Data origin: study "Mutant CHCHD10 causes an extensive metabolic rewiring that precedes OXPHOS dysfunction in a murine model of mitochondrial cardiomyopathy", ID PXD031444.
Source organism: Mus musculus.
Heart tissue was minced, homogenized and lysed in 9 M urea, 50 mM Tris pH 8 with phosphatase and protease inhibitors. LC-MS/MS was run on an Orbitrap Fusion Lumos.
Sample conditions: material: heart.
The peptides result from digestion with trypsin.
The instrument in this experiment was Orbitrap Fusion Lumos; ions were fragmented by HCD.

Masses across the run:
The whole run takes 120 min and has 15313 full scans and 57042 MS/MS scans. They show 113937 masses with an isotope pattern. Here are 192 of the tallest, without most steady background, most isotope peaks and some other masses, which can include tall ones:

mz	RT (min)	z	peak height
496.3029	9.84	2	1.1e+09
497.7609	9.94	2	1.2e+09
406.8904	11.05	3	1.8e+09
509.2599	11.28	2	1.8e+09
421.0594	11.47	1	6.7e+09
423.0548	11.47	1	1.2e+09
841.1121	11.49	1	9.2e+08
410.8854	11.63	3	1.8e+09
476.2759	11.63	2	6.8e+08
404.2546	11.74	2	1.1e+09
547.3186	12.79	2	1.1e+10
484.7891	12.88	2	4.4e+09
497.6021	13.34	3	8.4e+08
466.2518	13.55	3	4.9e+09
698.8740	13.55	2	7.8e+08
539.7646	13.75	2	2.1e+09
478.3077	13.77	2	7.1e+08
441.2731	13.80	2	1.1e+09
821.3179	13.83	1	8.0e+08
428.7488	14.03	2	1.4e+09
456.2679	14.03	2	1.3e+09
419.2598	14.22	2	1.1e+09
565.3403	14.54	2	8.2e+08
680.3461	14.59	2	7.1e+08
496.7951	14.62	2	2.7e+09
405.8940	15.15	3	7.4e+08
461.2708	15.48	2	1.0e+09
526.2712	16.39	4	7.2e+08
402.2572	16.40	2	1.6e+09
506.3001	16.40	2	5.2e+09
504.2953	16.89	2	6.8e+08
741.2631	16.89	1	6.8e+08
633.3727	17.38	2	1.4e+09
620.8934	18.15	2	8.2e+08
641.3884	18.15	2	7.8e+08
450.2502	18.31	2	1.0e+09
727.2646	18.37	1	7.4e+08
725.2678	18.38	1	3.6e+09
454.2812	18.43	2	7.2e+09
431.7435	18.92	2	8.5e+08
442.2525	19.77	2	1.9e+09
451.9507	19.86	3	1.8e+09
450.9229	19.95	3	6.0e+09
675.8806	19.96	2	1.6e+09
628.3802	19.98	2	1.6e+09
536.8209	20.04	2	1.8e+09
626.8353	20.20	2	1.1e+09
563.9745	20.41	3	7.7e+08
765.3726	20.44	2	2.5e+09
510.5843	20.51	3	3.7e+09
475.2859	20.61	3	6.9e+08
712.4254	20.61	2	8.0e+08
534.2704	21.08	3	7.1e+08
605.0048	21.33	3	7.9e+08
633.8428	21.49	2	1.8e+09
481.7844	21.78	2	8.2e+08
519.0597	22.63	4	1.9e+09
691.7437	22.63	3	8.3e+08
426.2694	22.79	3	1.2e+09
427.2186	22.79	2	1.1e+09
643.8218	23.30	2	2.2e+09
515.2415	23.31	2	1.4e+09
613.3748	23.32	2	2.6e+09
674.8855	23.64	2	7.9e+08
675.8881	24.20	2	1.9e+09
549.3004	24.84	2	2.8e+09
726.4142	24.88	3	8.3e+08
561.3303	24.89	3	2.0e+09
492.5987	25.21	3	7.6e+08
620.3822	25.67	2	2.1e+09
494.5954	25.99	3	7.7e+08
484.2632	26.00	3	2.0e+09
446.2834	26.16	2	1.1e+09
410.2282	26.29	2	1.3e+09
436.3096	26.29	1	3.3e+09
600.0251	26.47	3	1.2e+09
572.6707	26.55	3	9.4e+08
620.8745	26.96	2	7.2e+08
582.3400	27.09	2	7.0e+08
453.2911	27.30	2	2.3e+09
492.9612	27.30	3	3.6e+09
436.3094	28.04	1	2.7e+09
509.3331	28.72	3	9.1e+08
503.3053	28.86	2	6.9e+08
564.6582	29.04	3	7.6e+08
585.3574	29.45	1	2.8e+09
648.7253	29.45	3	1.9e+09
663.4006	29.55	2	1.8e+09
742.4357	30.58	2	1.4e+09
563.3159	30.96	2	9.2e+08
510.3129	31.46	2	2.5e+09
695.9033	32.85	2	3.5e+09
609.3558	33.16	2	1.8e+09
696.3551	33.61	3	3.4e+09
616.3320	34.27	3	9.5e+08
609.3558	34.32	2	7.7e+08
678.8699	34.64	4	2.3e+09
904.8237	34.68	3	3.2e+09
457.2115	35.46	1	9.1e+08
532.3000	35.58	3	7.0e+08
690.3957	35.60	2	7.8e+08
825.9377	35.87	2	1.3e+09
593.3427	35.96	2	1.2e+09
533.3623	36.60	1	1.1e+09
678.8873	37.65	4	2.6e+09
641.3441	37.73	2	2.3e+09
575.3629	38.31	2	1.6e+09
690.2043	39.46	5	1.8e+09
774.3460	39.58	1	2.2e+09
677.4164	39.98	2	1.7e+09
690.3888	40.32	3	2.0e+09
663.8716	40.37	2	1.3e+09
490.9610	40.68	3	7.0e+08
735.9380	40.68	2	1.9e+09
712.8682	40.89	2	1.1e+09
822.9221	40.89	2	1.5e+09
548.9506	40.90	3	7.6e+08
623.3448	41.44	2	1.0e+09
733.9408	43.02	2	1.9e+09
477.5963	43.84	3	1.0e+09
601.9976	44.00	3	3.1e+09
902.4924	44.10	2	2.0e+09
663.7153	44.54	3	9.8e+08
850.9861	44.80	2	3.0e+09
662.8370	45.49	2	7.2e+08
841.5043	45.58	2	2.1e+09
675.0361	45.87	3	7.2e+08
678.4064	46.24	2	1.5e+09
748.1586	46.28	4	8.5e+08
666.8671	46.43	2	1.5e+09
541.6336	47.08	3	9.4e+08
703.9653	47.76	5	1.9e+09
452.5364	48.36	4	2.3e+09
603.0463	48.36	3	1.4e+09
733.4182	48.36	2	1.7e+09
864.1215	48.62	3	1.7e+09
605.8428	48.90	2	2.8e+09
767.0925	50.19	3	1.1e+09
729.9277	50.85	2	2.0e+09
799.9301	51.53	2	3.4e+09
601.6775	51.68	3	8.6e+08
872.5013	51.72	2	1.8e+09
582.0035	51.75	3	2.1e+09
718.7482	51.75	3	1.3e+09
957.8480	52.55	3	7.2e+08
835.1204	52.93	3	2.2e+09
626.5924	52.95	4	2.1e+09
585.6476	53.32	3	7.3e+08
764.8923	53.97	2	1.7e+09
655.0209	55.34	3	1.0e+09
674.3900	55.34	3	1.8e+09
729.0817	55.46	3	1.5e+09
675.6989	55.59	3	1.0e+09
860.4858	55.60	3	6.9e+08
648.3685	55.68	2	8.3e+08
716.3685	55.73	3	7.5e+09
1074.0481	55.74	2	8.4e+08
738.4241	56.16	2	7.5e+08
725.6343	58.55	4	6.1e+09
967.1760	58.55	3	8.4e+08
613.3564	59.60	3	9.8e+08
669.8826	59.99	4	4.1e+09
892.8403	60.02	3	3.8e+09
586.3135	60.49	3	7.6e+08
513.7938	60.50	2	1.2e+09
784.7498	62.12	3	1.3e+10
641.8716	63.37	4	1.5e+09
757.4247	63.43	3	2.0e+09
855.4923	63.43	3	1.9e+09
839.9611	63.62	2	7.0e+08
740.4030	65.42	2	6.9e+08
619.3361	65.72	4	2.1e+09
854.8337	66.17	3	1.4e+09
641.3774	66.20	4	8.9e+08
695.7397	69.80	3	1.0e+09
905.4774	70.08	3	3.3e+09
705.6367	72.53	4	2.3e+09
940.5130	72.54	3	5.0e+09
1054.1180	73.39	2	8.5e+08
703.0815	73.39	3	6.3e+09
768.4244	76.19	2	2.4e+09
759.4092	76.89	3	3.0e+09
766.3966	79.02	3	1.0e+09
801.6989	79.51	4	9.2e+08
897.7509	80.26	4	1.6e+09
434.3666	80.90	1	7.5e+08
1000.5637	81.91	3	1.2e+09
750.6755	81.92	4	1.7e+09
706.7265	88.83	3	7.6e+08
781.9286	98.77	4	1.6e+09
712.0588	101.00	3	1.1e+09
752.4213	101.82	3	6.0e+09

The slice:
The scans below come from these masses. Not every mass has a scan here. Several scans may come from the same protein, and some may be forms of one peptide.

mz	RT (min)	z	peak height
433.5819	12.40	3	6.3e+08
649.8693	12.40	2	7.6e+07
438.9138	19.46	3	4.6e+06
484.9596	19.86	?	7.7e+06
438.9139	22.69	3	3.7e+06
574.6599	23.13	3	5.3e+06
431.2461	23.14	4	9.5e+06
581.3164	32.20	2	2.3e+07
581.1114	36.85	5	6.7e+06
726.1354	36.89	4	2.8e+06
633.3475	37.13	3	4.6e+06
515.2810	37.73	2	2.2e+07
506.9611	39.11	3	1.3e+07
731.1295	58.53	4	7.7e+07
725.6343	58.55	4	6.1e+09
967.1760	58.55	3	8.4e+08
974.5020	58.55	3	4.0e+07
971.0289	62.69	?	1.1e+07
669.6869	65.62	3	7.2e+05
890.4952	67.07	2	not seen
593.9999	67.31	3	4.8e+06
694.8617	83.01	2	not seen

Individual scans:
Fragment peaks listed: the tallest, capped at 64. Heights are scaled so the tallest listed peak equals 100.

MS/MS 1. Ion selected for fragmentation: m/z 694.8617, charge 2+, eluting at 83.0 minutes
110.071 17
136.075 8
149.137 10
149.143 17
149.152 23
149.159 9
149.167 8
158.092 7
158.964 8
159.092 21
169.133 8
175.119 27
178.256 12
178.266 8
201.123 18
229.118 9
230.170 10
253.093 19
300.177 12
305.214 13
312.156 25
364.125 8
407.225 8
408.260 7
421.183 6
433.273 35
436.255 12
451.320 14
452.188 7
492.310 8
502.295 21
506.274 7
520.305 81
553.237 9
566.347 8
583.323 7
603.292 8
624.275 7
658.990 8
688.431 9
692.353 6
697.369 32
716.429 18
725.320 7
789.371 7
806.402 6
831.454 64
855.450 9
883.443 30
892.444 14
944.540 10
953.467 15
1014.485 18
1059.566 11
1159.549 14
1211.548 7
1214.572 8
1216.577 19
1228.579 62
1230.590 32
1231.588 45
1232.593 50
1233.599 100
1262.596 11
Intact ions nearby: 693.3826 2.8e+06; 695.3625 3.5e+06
Candidate: [TMTpro]-MFNWMVTR (high)
Source protein: Myosin-6 (Myh6, Q02566) (or a close relative)
Annotated peaks: {"y1": 175.119, "y4": 506.274, "y5": 692.353, "y6": 806.402, "y7": 953.467, "b1": 436.255, "b2": 583.323, "b3": 697.369, "b4": 883.443, "b5": 1014.485, "y1-NH3": 158.092, "y6-NH3": 789.371, "a1": 408.260, "a4": 855.450, "immonium W": 159.092, "whole tag": 305.214}

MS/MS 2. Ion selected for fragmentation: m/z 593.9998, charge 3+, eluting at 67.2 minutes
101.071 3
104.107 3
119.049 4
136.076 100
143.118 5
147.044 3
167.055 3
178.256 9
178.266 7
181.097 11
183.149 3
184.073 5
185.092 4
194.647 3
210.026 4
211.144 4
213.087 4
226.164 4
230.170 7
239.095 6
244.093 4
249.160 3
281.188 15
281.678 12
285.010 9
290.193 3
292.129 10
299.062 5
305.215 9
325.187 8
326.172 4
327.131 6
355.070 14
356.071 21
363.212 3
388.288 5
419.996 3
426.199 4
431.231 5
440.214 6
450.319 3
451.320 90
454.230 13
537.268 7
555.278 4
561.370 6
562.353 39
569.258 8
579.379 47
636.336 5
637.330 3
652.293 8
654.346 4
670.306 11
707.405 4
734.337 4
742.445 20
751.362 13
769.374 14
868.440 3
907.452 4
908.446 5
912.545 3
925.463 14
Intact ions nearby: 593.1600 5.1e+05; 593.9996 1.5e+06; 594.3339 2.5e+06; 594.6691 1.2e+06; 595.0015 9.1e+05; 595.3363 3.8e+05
Candidate: DPLNETVVGLYQK[TMTpro] (high)
Source protein: Myosin-6 (Myh6, Q02566) (or a close relative)
Annotated peaks: {"y1": 451.320, "y1++": 226.164, "y2": 579.379, "y2++": 290.193, "y3": 742.445, "y5": 912.545, "b2": 213.087, "b3": 326.172, "b4": 440.214, "b5": 569.258, "b6": 670.306, "b7": 769.374, "b8": 868.440, "b9": 925.463, "y2-H2O": 561.370, "y2-NH3": 562.353, "y2-NH3++": 281.678, "y3-NH3++": 363.212, "b6-H2O": 652.293, "b7-H2O": 751.362, "b9-H2O": 907.452, "a2": 185.092, "PL-CO internal": 183.149, "PL internal": 211.144, "NE internal": 244.093, "YQ internal": 292.129, "PLN internal": 325.187, "PLNE internal": 454.230, "PLNET internal": 555.278, "PLNETV internal": 654.346, "immonium Q": 101.071, "immonium Y": 136.076, "whole tag": 305.215}

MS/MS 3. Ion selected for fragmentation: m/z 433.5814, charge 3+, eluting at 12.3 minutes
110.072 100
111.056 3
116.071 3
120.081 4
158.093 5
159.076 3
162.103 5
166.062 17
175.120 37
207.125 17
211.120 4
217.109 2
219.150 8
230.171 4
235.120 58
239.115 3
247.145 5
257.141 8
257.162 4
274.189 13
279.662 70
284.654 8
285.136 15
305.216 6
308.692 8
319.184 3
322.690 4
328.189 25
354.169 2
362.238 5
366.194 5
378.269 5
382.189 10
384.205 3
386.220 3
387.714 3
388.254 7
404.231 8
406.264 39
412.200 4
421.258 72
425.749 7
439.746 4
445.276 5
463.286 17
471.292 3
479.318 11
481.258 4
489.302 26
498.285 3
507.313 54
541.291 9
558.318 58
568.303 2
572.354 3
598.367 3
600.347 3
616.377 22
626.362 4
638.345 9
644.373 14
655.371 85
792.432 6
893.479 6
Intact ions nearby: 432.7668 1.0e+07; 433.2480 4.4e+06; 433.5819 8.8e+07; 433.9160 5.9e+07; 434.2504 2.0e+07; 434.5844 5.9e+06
Candidate: [TMTpro]-TTHPHFVR (high)
Source protein: Myosin-6 (Myh6, Q02566) (or a close relative)
Annotated peaks: {"y1": 175.120, "y2": 274.189, "y3": 421.258, "y4": 558.318, "y4++": 279.662, "y5": 655.371, "y5++": 328.189, "y6": 792.432, "y7": 893.479, "b1": 406.264, "b2": 507.313, "b3": 644.373, "b3++": 322.690, "b5++": 439.746, "y1-NH3": 158.093, "y2-NH3": 257.162, "y3-NH3": 404.231, "y4-NH3": 541.291, "y5-NH3": 638.345, "b2-H2O": 489.302, "b3-H2O": 626.362, "a1": 378.269, "a2": 479.318, "a3": 616.377, "HP-CO internal": 207.125, "TH-CO internal": 211.120, "FV-CO internal": 219.150, "HP internal": 235.120, "TH internal": 239.115, "FV internal": 247.145, "HF-CO internal": 257.141, "HF internal": 285.136, "PHF internal": 382.189, "HFV internal": 384.205, "PHFV internal": 481.258, "immonium H": 110.072, "immonium F": 120.081, "whole tag": 305.216}

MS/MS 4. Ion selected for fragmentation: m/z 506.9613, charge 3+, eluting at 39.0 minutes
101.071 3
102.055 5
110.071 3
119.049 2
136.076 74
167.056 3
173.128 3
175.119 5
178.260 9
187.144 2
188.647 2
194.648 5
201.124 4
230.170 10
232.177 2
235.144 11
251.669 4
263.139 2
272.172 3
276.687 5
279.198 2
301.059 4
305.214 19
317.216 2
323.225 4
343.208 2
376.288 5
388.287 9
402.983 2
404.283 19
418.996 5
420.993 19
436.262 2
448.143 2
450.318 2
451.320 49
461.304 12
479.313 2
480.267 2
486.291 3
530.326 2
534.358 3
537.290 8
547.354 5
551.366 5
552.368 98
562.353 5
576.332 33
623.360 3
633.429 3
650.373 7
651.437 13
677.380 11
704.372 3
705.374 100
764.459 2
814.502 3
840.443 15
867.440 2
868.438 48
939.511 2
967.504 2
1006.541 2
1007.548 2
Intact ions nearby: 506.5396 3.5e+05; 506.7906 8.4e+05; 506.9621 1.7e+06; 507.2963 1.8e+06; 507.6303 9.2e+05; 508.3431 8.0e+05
Candidate: [TMTpro]-VGN[Deamidated]EYVTK[TMTpro] (high)
Source protein: Myosin-6 (Myh6, Q02566) (or a close relative)
Annotated peaks: {"y1": 451.320, "y2": 552.368, "y2++": 276.687, "y3": 651.437, "y4": 814.502, "b1": 404.283, "b2": 461.304, "b3": 576.332, "b4": 705.374, "b5": 868.438, "b6": 967.504, "y2-H2O": 534.358, "y3-H2O": 633.429, "y3-H2O++": 317.216, "a1": 376.288, "a4": 677.380, "a5": 840.443, "a6": 939.511, "VT-CO internal": 173.128, "VT internal": 201.124, "YV-CO internal": 235.144, "YV internal": 263.139, "immonium E": 102.055, "immonium Y": 136.076, "whole tag": 305.214}

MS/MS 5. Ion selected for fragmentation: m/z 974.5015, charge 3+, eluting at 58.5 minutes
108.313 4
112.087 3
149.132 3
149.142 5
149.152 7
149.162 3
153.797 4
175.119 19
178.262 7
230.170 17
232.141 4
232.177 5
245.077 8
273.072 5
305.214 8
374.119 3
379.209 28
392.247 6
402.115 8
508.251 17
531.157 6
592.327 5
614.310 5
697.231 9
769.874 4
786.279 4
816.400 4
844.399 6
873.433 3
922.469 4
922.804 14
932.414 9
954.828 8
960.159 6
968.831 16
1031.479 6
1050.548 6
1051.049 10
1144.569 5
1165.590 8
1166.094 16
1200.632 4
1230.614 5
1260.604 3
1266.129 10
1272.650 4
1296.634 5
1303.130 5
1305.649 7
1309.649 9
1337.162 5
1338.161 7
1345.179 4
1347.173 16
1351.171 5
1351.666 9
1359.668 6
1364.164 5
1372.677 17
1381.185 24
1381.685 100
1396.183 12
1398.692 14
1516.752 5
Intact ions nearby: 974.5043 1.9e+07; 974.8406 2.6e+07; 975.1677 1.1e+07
Candidate: [TMTpro]-SAETEK[TMTpro]EMANMK[TMTpro]EEFGR with a sodium ion in place of a proton (+21.982 Da) (unlocalised) (fairly high)
Source protein: Myosin-6 (Myh6, Q02566)
Annotated peaks: {"y1": 175.119, "y2": 232.141, "y3": 379.209, "y4": 508.251, "y7": 1200.632, "y10": 1516.752, "y12++": 1050.548, "y14++": 1165.590, "b1": 392.247, "b3": 592.327, "b15-NH3++": 1337.162, "prec-NH3+++": 968.831, "immonium R-NH3": 112.087, "whole tag": 305.214, "y12++ isotope": 1051.049, "y14++ isotope": 1166.094}

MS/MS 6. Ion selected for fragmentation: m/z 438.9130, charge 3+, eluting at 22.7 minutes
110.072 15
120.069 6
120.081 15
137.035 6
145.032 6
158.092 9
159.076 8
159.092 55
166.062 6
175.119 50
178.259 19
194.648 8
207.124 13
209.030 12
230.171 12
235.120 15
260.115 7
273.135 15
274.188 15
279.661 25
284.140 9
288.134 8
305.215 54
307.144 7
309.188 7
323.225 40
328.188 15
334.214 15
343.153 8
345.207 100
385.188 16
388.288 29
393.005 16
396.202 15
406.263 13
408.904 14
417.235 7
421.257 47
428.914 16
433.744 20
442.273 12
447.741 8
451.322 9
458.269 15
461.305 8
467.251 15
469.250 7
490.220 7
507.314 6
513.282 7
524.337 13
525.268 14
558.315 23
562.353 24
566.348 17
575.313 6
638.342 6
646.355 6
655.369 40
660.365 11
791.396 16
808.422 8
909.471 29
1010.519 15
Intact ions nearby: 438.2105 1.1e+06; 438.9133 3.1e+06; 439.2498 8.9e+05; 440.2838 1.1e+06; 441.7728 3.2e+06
Against scan 3, the neutral mass is about 15.99 Da heavier. The peaks in common include that scan's b2, y1, y2, y3, y4, y4++, y5 and y5++. Shifted by that mass, divided by the ion's charge: that scan's b3 to 660.365, b5++ to 447.741, y6 to 808.422, y7 to 909.471.
Candidate: [TMTpro]-TTH[Oxidation]PHFVR (fairly high)
Source protein: Myosin-6 (Myh6, Q02566) (or a close relative)
Annotated peaks: {"y1": 175.119, "y2": 274.188, "y3": 421.257, "y4": 558.315, "y4++": 279.661, "y5": 655.369, "y5++": 328.188, "y6": 808.422, "y7": 909.471, "b1": 406.263, "b2": 507.314, "b3": 660.365, "b5++": 447.741, "y1-NH3": 158.092, "y5-NH3": 638.342, "y6-NH3": 791.396, "y6-NH3++": 396.202, "immonium H": 110.072, "immonium F": 120.081, "whole tag": 305.215}

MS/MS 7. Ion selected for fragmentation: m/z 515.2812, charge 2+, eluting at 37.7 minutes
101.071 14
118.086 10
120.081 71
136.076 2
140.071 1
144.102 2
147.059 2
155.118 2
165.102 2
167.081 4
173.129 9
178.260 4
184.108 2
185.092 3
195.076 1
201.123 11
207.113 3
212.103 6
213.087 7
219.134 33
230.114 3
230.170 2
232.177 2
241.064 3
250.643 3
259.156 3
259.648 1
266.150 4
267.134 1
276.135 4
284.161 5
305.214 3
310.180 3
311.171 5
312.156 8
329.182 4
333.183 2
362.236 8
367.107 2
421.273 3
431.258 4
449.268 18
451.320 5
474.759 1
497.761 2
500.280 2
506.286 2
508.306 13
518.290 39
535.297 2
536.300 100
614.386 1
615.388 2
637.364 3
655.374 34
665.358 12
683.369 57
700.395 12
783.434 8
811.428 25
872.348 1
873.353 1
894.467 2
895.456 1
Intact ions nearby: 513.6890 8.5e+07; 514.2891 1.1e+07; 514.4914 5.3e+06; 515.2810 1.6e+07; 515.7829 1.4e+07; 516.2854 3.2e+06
Candidate: [TMTpro]-GSSFQTV (high)
Source protein: Myosin-6 (Myh6, Q02566) (or a close relative)
Annotated peaks: {"y1": 118.086, "y2": 219.134, "b1": 362.236, "b2": 449.268, "b3": 536.300, "b4": 683.369, "b5": 811.428, "y2-H2O": 201.123, "y3-H2O": 329.182, "b2-H2O": 431.258, "b3-H2O": 518.290, "b4-H2O": 665.358, "b6-H2O": 894.467, "b6-NH3": 895.456, "a2": 421.273, "a3": 508.306, "a4": 655.374, "a5": 783.434, "QT-H2O internal": 212.103, "QT internal": 230.114, "FQ internal": 276.135, "immonium Q": 101.071, "immonium F": 120.081, "whole tag": 305.214}

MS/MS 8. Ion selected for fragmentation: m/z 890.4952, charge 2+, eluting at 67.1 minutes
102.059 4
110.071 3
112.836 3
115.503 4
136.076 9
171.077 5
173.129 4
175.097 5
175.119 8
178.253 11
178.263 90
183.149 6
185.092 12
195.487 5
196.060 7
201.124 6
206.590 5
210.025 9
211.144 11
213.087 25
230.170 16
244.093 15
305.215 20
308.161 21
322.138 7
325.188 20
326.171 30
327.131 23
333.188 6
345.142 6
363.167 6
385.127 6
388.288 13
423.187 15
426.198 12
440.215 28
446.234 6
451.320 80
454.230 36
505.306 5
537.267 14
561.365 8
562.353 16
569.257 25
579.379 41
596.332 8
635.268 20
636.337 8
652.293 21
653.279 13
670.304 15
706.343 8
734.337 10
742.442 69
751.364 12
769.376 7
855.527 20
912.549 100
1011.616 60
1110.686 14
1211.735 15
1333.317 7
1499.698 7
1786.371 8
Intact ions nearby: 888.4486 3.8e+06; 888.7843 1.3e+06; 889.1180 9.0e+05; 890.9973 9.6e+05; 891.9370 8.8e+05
Same neutral mass as scan 2, in a different charge state and at about the same time. The peaks in common include scan 2's b4, b5, b6, b7, y1, y2, y3 and y5.
Candidate: DPLNETVVGLYQK[TMTpro] (high)
Source protein: Myosin-6 (Myh6, Q02566) (or a close relative)
Annotated peaks: {"y1": 451.320, "y2": 579.379, "y3": 742.442, "y4": 855.527, "y5": 912.549, "y6": 1011.616, "y7": 1110.686, "y8": 1211.735, "b2": 213.087, "b3": 326.171, "b4": 440.215, "b5": 569.257, "b6": 670.304, "b7": 769.376, "y2-H2O": 561.365, "y2-NH3": 562.353, "b3-H2O": 308.161, "b4-NH3": 423.187, "b6-H2O": 652.293, "b6-NH3": 653.279, "b7-H2O": 751.364, "a2": 185.092, "TV-CO internal": 173.129, "PL-CO internal": 183.149, "TV internal": 201.124, "PL internal": 211.144, "NE internal": 244.093, "PLN internal": 325.188, "NET-H2O internal": 327.131, "NET internal": 345.142, "PLNE internal": 454.230, "immonium Y": 136.076, "whole tag": 305.215}

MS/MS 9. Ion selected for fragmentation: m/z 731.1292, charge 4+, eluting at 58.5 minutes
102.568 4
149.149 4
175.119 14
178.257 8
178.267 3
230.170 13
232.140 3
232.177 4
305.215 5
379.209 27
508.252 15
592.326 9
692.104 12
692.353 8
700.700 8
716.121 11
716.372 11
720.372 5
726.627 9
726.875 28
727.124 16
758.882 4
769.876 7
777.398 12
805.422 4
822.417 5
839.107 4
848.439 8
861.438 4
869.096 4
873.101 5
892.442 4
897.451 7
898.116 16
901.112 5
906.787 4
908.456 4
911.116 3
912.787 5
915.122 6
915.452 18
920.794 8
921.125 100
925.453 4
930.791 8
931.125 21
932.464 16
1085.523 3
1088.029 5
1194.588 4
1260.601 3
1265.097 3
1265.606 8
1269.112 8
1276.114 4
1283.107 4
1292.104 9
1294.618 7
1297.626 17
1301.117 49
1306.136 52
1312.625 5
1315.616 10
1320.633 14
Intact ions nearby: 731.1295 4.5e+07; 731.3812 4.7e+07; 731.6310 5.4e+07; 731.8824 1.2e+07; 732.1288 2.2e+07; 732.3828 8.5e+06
Same neutral mass as scan 5, in a different charge state and at about the same time. The peaks in common include that scan's b3, y1, y2, y3 and y4.
Candidate: [TMTpro]-SAETEK[TMTpro]EMANMK[TMTpro]EEFGR plus a sodium ion in place of a proton (+21.982 Da), site not determined (fairly high)
Source protein: Myosin-6 (Myh6, Q02566)
Annotated peaks: {"y1": 175.119, "y2": 232.140, "y3": 379.209, "y4": 508.252, "y10++": 758.882, "y12+++": 700.700, "y14+++": 777.398, "b3": 592.326, "b5": 822.417, "b10++": 861.438, "b13+++": 805.422, "b14+++": 848.439, "b15+++": 897.451, "prec-H2O++++": 726.627, "prec-NH3++++": 726.875, "whole tag": 305.215, "prec-NH3++++ isotope": 727.124}

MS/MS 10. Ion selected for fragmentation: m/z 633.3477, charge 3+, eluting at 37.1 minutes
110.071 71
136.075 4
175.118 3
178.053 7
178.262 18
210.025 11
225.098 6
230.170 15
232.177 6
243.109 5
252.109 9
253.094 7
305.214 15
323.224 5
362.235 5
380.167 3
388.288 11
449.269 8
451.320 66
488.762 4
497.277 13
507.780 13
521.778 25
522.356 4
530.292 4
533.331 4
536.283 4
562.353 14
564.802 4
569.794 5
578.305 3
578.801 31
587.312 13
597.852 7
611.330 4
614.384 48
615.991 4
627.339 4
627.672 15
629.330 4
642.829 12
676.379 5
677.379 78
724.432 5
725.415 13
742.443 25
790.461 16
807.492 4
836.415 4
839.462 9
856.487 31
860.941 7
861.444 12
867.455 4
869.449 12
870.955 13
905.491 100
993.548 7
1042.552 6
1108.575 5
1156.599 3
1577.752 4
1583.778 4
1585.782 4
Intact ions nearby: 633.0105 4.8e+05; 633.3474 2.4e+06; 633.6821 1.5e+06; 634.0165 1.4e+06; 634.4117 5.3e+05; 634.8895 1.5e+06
Candidate: [TMTpro]-GSLDIDHNQYK[TMTpro] (high)
Source protein: Myosin-6 (Myh6, Q02566) (or a close relative)
Annotated peaks: {"y1": 451.320, "y2": 614.384, "y3": 742.443, "y4": 856.487, "y5": 993.548, "y5++": 497.277, "y6": 1108.575, "y7++": 611.330, "b1": 362.235, "b2": 449.269, "b3": 562.353, "b4": 677.379, "b5": 790.461, "b6": 905.491, "b7": 1042.552, "b7++": 521.778, "b8": 1156.599, "b8++": 578.801, "b9++": 642.829, "y3-H2O": 724.432, "y3-NH3": 725.415, "y4-NH3": 839.462, "y5-NH3++": 488.762, "b8-H2O++": 569.794, "prec-H2O+++": 627.339, "prec-NH3+++": 627.672, "DH-CO internal": 225.098, "NQ internal": 243.109, "HN internal": 252.109, "DH internal": 253.094, "HNQ internal": 380.167, "immonium H": 110.071, "immonium Y": 136.075, "whole tag": 305.214}

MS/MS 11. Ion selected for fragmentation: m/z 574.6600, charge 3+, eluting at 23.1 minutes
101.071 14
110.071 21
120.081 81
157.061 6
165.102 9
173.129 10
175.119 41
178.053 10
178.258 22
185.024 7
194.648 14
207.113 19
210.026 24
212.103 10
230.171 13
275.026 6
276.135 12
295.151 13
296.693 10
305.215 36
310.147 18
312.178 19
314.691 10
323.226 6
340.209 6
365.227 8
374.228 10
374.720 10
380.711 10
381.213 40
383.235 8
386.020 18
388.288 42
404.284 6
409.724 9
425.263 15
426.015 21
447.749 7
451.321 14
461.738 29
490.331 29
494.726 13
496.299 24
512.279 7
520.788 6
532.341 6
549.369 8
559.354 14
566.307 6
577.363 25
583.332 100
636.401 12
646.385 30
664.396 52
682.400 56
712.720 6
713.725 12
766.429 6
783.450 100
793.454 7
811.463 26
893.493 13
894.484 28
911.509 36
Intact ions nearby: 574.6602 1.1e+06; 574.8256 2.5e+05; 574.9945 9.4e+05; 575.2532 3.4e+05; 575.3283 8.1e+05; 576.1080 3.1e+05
Candidate: K[TMTpro]GSSFQTVSALHR (fairly high); [TMTpro]-KGSSFQTVSALHR (very low)
The fragments leave the site open.
Source protein: Myosin-6 (Myh6, Q02566) (or a close relative)
Annotated peaks (best match): {"y1": 175.119, "y2": 312.178, "y3": 425.263, "y4": 496.299, "y5": 583.332, "y6": 682.400, "y7": 783.450, "y8": 911.509, "b2": 490.331, "b3": 577.363, "b4": 664.396, "b5": 811.463, "b7++": 520.788, "y2-NH3": 295.151, "y5-NH3": 566.307, "y7-NH3": 766.429, "y8-H2O": 893.493, "y8-NH3": 894.484, "b3-H2O": 559.354, "b4-H2O": 646.385, "b5-H2O": 793.454, "b7-NH3++": 512.279, "a3": 549.369, "a4": 636.401, "FQ internal": 276.135, "immonium Q": 101.071, "immonium H": 110.071, "immonium F": 120.081, "whole tag": 305.215}

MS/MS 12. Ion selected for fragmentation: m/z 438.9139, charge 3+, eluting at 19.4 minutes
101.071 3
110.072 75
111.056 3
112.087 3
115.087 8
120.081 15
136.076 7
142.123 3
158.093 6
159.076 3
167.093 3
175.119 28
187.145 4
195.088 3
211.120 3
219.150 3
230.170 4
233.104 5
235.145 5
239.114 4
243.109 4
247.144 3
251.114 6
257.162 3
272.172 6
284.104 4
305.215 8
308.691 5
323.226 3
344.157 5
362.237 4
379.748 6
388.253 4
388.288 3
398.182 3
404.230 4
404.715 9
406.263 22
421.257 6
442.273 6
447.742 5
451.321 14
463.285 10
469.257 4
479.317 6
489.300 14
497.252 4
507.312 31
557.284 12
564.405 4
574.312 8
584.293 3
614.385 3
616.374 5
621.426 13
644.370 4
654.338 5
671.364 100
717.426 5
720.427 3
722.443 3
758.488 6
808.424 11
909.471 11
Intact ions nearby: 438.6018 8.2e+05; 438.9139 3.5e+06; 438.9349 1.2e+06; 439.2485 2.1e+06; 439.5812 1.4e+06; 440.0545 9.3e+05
The same precursor as scan 6, but 3 min earlier. A modification may sit on another residue here, which would move the fragments between the two sites. Recurring here: scan 6's b1, b2, b5++, y1, y3, y6 and y7.
Candidate: [TMTpro]-TTHPH[Oxidation]FVR (medium)
Source protein: Myosin-6 (Myh6, Q02566) (or a close relative), if the peptide is right
Annotated peaks: {"y1": 175.119, "y3": 421.257, "y4": 574.312, "y5": 671.364, "y6": 808.424, "y6++": 404.715, "y7": 909.471, "b1": 406.263, "b2": 507.312, "b3": 644.370, "b5++": 447.742, "y1-NH3": 158.093, "y2-NH3": 257.162, "y3-NH3": 404.230, "y4-NH3": 557.284, "y5-NH3": 654.338, "b2-H2O": 489.300, "a2": 479.317, "a3": 616.374, "TH-CO internal": 211.120, "FV-CO internal": 219.150, "TH internal": 239.114, "FV internal": 247.144, "PH[Oxidation] internal": 251.114, "PH[Oxidation]F internal": 398.182, "PH[Oxidation]FV internal": 497.252, "immonium H": 110.072, "immonium R-NH3": 112.087, "immonium F": 120.081, "whole tag": 305.215}

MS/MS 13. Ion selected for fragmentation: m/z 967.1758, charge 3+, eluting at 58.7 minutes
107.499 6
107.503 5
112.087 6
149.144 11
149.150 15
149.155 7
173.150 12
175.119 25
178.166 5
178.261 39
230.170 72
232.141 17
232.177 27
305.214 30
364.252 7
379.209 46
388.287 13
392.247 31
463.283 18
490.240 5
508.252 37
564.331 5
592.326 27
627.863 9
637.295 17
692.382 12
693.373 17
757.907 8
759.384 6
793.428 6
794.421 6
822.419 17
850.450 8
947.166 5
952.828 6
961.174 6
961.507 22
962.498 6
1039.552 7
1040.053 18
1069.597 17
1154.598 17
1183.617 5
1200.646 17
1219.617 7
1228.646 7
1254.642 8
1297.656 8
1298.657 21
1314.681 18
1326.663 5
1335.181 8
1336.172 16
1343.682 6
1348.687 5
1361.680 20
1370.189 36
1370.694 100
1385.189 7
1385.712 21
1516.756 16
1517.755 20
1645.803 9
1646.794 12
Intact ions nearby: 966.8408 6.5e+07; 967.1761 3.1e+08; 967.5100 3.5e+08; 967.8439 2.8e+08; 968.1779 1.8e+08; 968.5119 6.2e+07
Relative to scan 5, this peptide measures about 21.98 Da lighter. Recurring here: scan 5's b1, b3, y1, y2, y3, y4, y7 and y10. Shifted by that mass, divided by the ion's charge: that scan's y12++ to 1039.552, y14++ to 1154.598.
Candidate: [TMTpro]-SAETEK[TMTpro]EMANMK[TMTpro]EEFGR (high)
Source protein: Myosin-6 (Myh6, Q02566)
Annotated peaks: {"y1": 175.119, "y2": 232.141, "y3": 379.209, "y4": 508.252, "y5": 637.295, "y6": 1069.597, "y7": 1200.646, "y8": 1314.681, "y9": 1385.712, "y10": 1516.756, "y11": 1645.803, "y12++": 1039.552, "y14++": 1154.598, "y16++": 1254.642, "b1": 392.247, "b2": 463.283, "b3": 592.326, "b4": 693.373, "b5": 822.419, "b6++": 627.863, "b7++": 692.382, "b8++": 757.907, "b9++": 793.428, "b10++": 850.450, "y4-H2O": 490.240, "y7-NH3": 1183.617, "y8-NH3": 1297.656, "a1": 364.252, "a3": 564.331, "a5": 794.421, "prec-H2O+++": 961.174, "prec-NH3+++": 961.507, "immonium R-NH3": 112.087, "whole tag": 305.214, "y10 isotope": 1517.755, "y11 isotope": 1646.794}

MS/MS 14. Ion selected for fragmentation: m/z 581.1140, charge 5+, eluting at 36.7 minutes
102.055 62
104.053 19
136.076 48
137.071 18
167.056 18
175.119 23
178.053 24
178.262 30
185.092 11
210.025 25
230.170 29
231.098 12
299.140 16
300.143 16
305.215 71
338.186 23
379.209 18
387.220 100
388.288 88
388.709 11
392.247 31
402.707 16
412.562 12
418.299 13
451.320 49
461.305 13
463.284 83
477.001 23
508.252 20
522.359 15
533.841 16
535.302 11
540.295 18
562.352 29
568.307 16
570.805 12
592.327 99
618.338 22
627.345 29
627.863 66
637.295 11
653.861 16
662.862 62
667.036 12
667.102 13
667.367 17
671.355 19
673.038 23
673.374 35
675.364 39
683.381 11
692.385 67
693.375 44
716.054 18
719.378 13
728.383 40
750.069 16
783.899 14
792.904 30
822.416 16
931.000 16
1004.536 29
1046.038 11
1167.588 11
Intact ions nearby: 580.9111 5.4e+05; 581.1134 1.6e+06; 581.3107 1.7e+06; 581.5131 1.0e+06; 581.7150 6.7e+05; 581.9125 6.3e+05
Candidate: [TMTpro]-SAETEK[TMTpro]EMANMK[TMTpro]EEFGR picked at isotope +2 (fairly high)
Source protein: Myosin-6 (Myh6, Q02566)
Annotated peaks: {"y1": 175.119, "y3": 379.209, "y4": 508.252, "y5": 637.295, "y6++": 535.302, "b1": 392.247, "b2": 463.284, "b3": 592.327, "b4": 693.375, "b5": 822.416, "b6++": 627.863, "b7++": 692.385, "b4-H2O": 675.364, "b7-H2O++": 683.381, "immonium E": 102.055, "immonium M": 104.053, "whole tag": 305.215}

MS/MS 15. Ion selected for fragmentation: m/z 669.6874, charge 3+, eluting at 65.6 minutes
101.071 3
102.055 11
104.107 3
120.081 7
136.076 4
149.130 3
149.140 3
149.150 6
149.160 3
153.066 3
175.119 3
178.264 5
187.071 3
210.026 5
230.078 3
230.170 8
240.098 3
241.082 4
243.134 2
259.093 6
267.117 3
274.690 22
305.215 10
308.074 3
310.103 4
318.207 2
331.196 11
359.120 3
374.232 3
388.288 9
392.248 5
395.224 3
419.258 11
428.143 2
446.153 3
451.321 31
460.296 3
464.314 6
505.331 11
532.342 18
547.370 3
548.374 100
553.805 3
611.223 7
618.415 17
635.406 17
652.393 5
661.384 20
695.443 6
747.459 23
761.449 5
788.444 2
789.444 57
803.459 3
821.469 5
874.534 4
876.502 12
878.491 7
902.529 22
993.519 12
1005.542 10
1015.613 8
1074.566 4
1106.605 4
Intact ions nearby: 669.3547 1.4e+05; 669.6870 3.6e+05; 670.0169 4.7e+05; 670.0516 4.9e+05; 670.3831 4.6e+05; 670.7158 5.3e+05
Candidate: [TMTpro]-SILEEEC[Carbamidomethyl]M[Oxidation]FPK[TMTpro] (high)
Source protein: Myosin-6 (Myh6, Q02566) (or a close relative)
Annotated peaks: {"y1": 451.321, "y2": 548.374, "y2++": 274.690, "y3": 695.443, "b1": 392.248, "b2": 505.331, "b3": 618.415, "b4": 747.459, "b5": 876.502, "b6": 1005.542, "EE-H2O internal": 241.082, "LE internal": 243.134, "EE internal": 259.093, "C[Carbamidomethyl]M[Oxidation] internal": 308.074, "immonium E": 102.055, "immonium F": 120.081, "whole tag": 305.215}

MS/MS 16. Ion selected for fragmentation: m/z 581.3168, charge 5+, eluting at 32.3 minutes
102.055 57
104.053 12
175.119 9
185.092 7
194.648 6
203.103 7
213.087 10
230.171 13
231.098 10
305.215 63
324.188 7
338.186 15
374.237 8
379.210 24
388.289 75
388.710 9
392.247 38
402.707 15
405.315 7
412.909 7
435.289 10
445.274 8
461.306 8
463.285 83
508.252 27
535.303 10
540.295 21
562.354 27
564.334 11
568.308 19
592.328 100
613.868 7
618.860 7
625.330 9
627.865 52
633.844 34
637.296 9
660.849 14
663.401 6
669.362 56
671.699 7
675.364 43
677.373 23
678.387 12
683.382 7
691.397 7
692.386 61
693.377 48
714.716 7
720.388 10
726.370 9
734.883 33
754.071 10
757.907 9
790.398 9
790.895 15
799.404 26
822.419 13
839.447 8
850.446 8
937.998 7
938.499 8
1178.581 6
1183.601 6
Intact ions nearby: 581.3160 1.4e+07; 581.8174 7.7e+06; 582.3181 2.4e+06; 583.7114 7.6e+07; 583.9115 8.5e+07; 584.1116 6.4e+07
Candidate: [TMTpro]-SAETEK[TMTpro]EMANMK[TMTpro]EEFGR picked at isotope +3 (fairly high)
Source protein: Myosin-6 (Myh6, Q02566)
Annotated peaks: {"y1": 175.119, "y3": 379.210, "y4": 508.252, "y5": 637.296, "y6++": 535.303, "b1": 392.247, "b2": 463.285, "b3": 592.328, "b4": 693.377, "b5": 822.419, "b6++": 627.865, "b7++": 692.386, "b8++": 757.907, "b10++": 850.446, "b2-H2O": 445.274, "b4-H2O": 675.364, "b6-H2O++": 618.860, "b7-H2O++": 683.382, "a2": 435.289, "a3": 564.334, "ET-CO internal": 203.103, "ET-H2O internal": 213.087, "ET internal": 231.098, "EK[TMTpro] internal": 562.354, "TEK[TMTpro] internal": 663.401, "EK[TMTpro]E internal": 691.397, "immonium E": 102.055, "immonium M": 104.053, "whole tag": 305.215}

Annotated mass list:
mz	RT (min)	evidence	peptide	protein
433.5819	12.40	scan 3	[TMTpro]-TTHPHFVR	Myh6 (or a close relative)
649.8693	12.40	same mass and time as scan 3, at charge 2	[TMTpro]-TTHPHFVR	Myh6 (or a close relative)
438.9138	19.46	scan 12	[TMTpro]-TTHPH[Oxidation]FVR (uncertain)	Myh6 (or a close relative), if the peptide is right
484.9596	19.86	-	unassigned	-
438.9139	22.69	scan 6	[TMTpro]-TTH[Oxidation]PHFVR	Myh6 (or a close relative)
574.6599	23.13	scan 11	K[TMTpro]GSSFQTVSALHR (site uncertain)	Myh6 (or a close relative)
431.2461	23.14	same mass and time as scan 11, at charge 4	K[TMTpro]GSSFQTVSALHR (site uncertain)	Myh6 (or a close relative)
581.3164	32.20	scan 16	[TMTpro]-SAETEK[TMTpro]EMANMK[TMTpro]EEFGR picked at isotope +3	Myh6
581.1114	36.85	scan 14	[TMTpro]-SAETEK[TMTpro]EMANMK[TMTpro]EEFGR picked at isotope +2	Myh6
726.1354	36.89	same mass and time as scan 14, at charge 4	[TMTpro]-SAETEK[TMTpro]EMANMK[TMTpro]EEFGR picked at isotope +2	Myh6
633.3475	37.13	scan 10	[TMTpro]-GSLDIDHNQYK[TMTpro]	Myh6 (or a close relative)
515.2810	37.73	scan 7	[TMTpro]-GSSFQTV	Myh6 (or a close relative)
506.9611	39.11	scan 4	[TMTpro]-VGN[Deamidated]EYVTK[TMTpro]	Myh6 (or a close relative)
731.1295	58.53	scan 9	[TMTpro]-SAETEK[TMTpro]EMANMK[TMTpro]EEFGR plus a sodium ion in place of a proton (+21.982 Da), site not determined	Myh6
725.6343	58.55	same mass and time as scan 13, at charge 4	[TMTpro]-SAETEK[TMTpro]EMANMK[TMTpro]EEFGR	Myh6
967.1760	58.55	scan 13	[TMTpro]-SAETEK[TMTpro]EMANMK[TMTpro]EEFGR	Myh6
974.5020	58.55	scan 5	[TMTpro]-SAETEK[TMTpro]EMANMK[TMTpro]EEFGR with a sodium ion in place of a proton (+21.982 Da) (unlocalised)	Myh6
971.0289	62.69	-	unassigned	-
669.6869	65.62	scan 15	[TMTpro]-SILEEEC[Carbamidomethyl]M[Oxidation]FPK[TMTpro]	Myh6 (or a close relative)
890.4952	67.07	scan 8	DPLNETVVGLYQK[TMTpro]	Myh6 (or a close relative)
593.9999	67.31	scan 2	DPLNETVVGLYQK[TMTpro]	Myh6 (or a close relative)
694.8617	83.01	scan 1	[TMTpro]-MFNWMVTR	Myh6 (or a close relative)

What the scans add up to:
- Scans 1, 2, 3, 4, 5, 6, 7, 8, 9, 10, 11, 13, 14, 15 and 16: 9 peptides of Myosin-6 (Myh6, Q02566). These scans cover residues 407-414, 436-443, 533-543, 600-612, 642-654, 666-673, 749-759 and 844-860 of its 1938 residues. 8 of the peptides could also come from a close relative. Scan 12 may belong here too.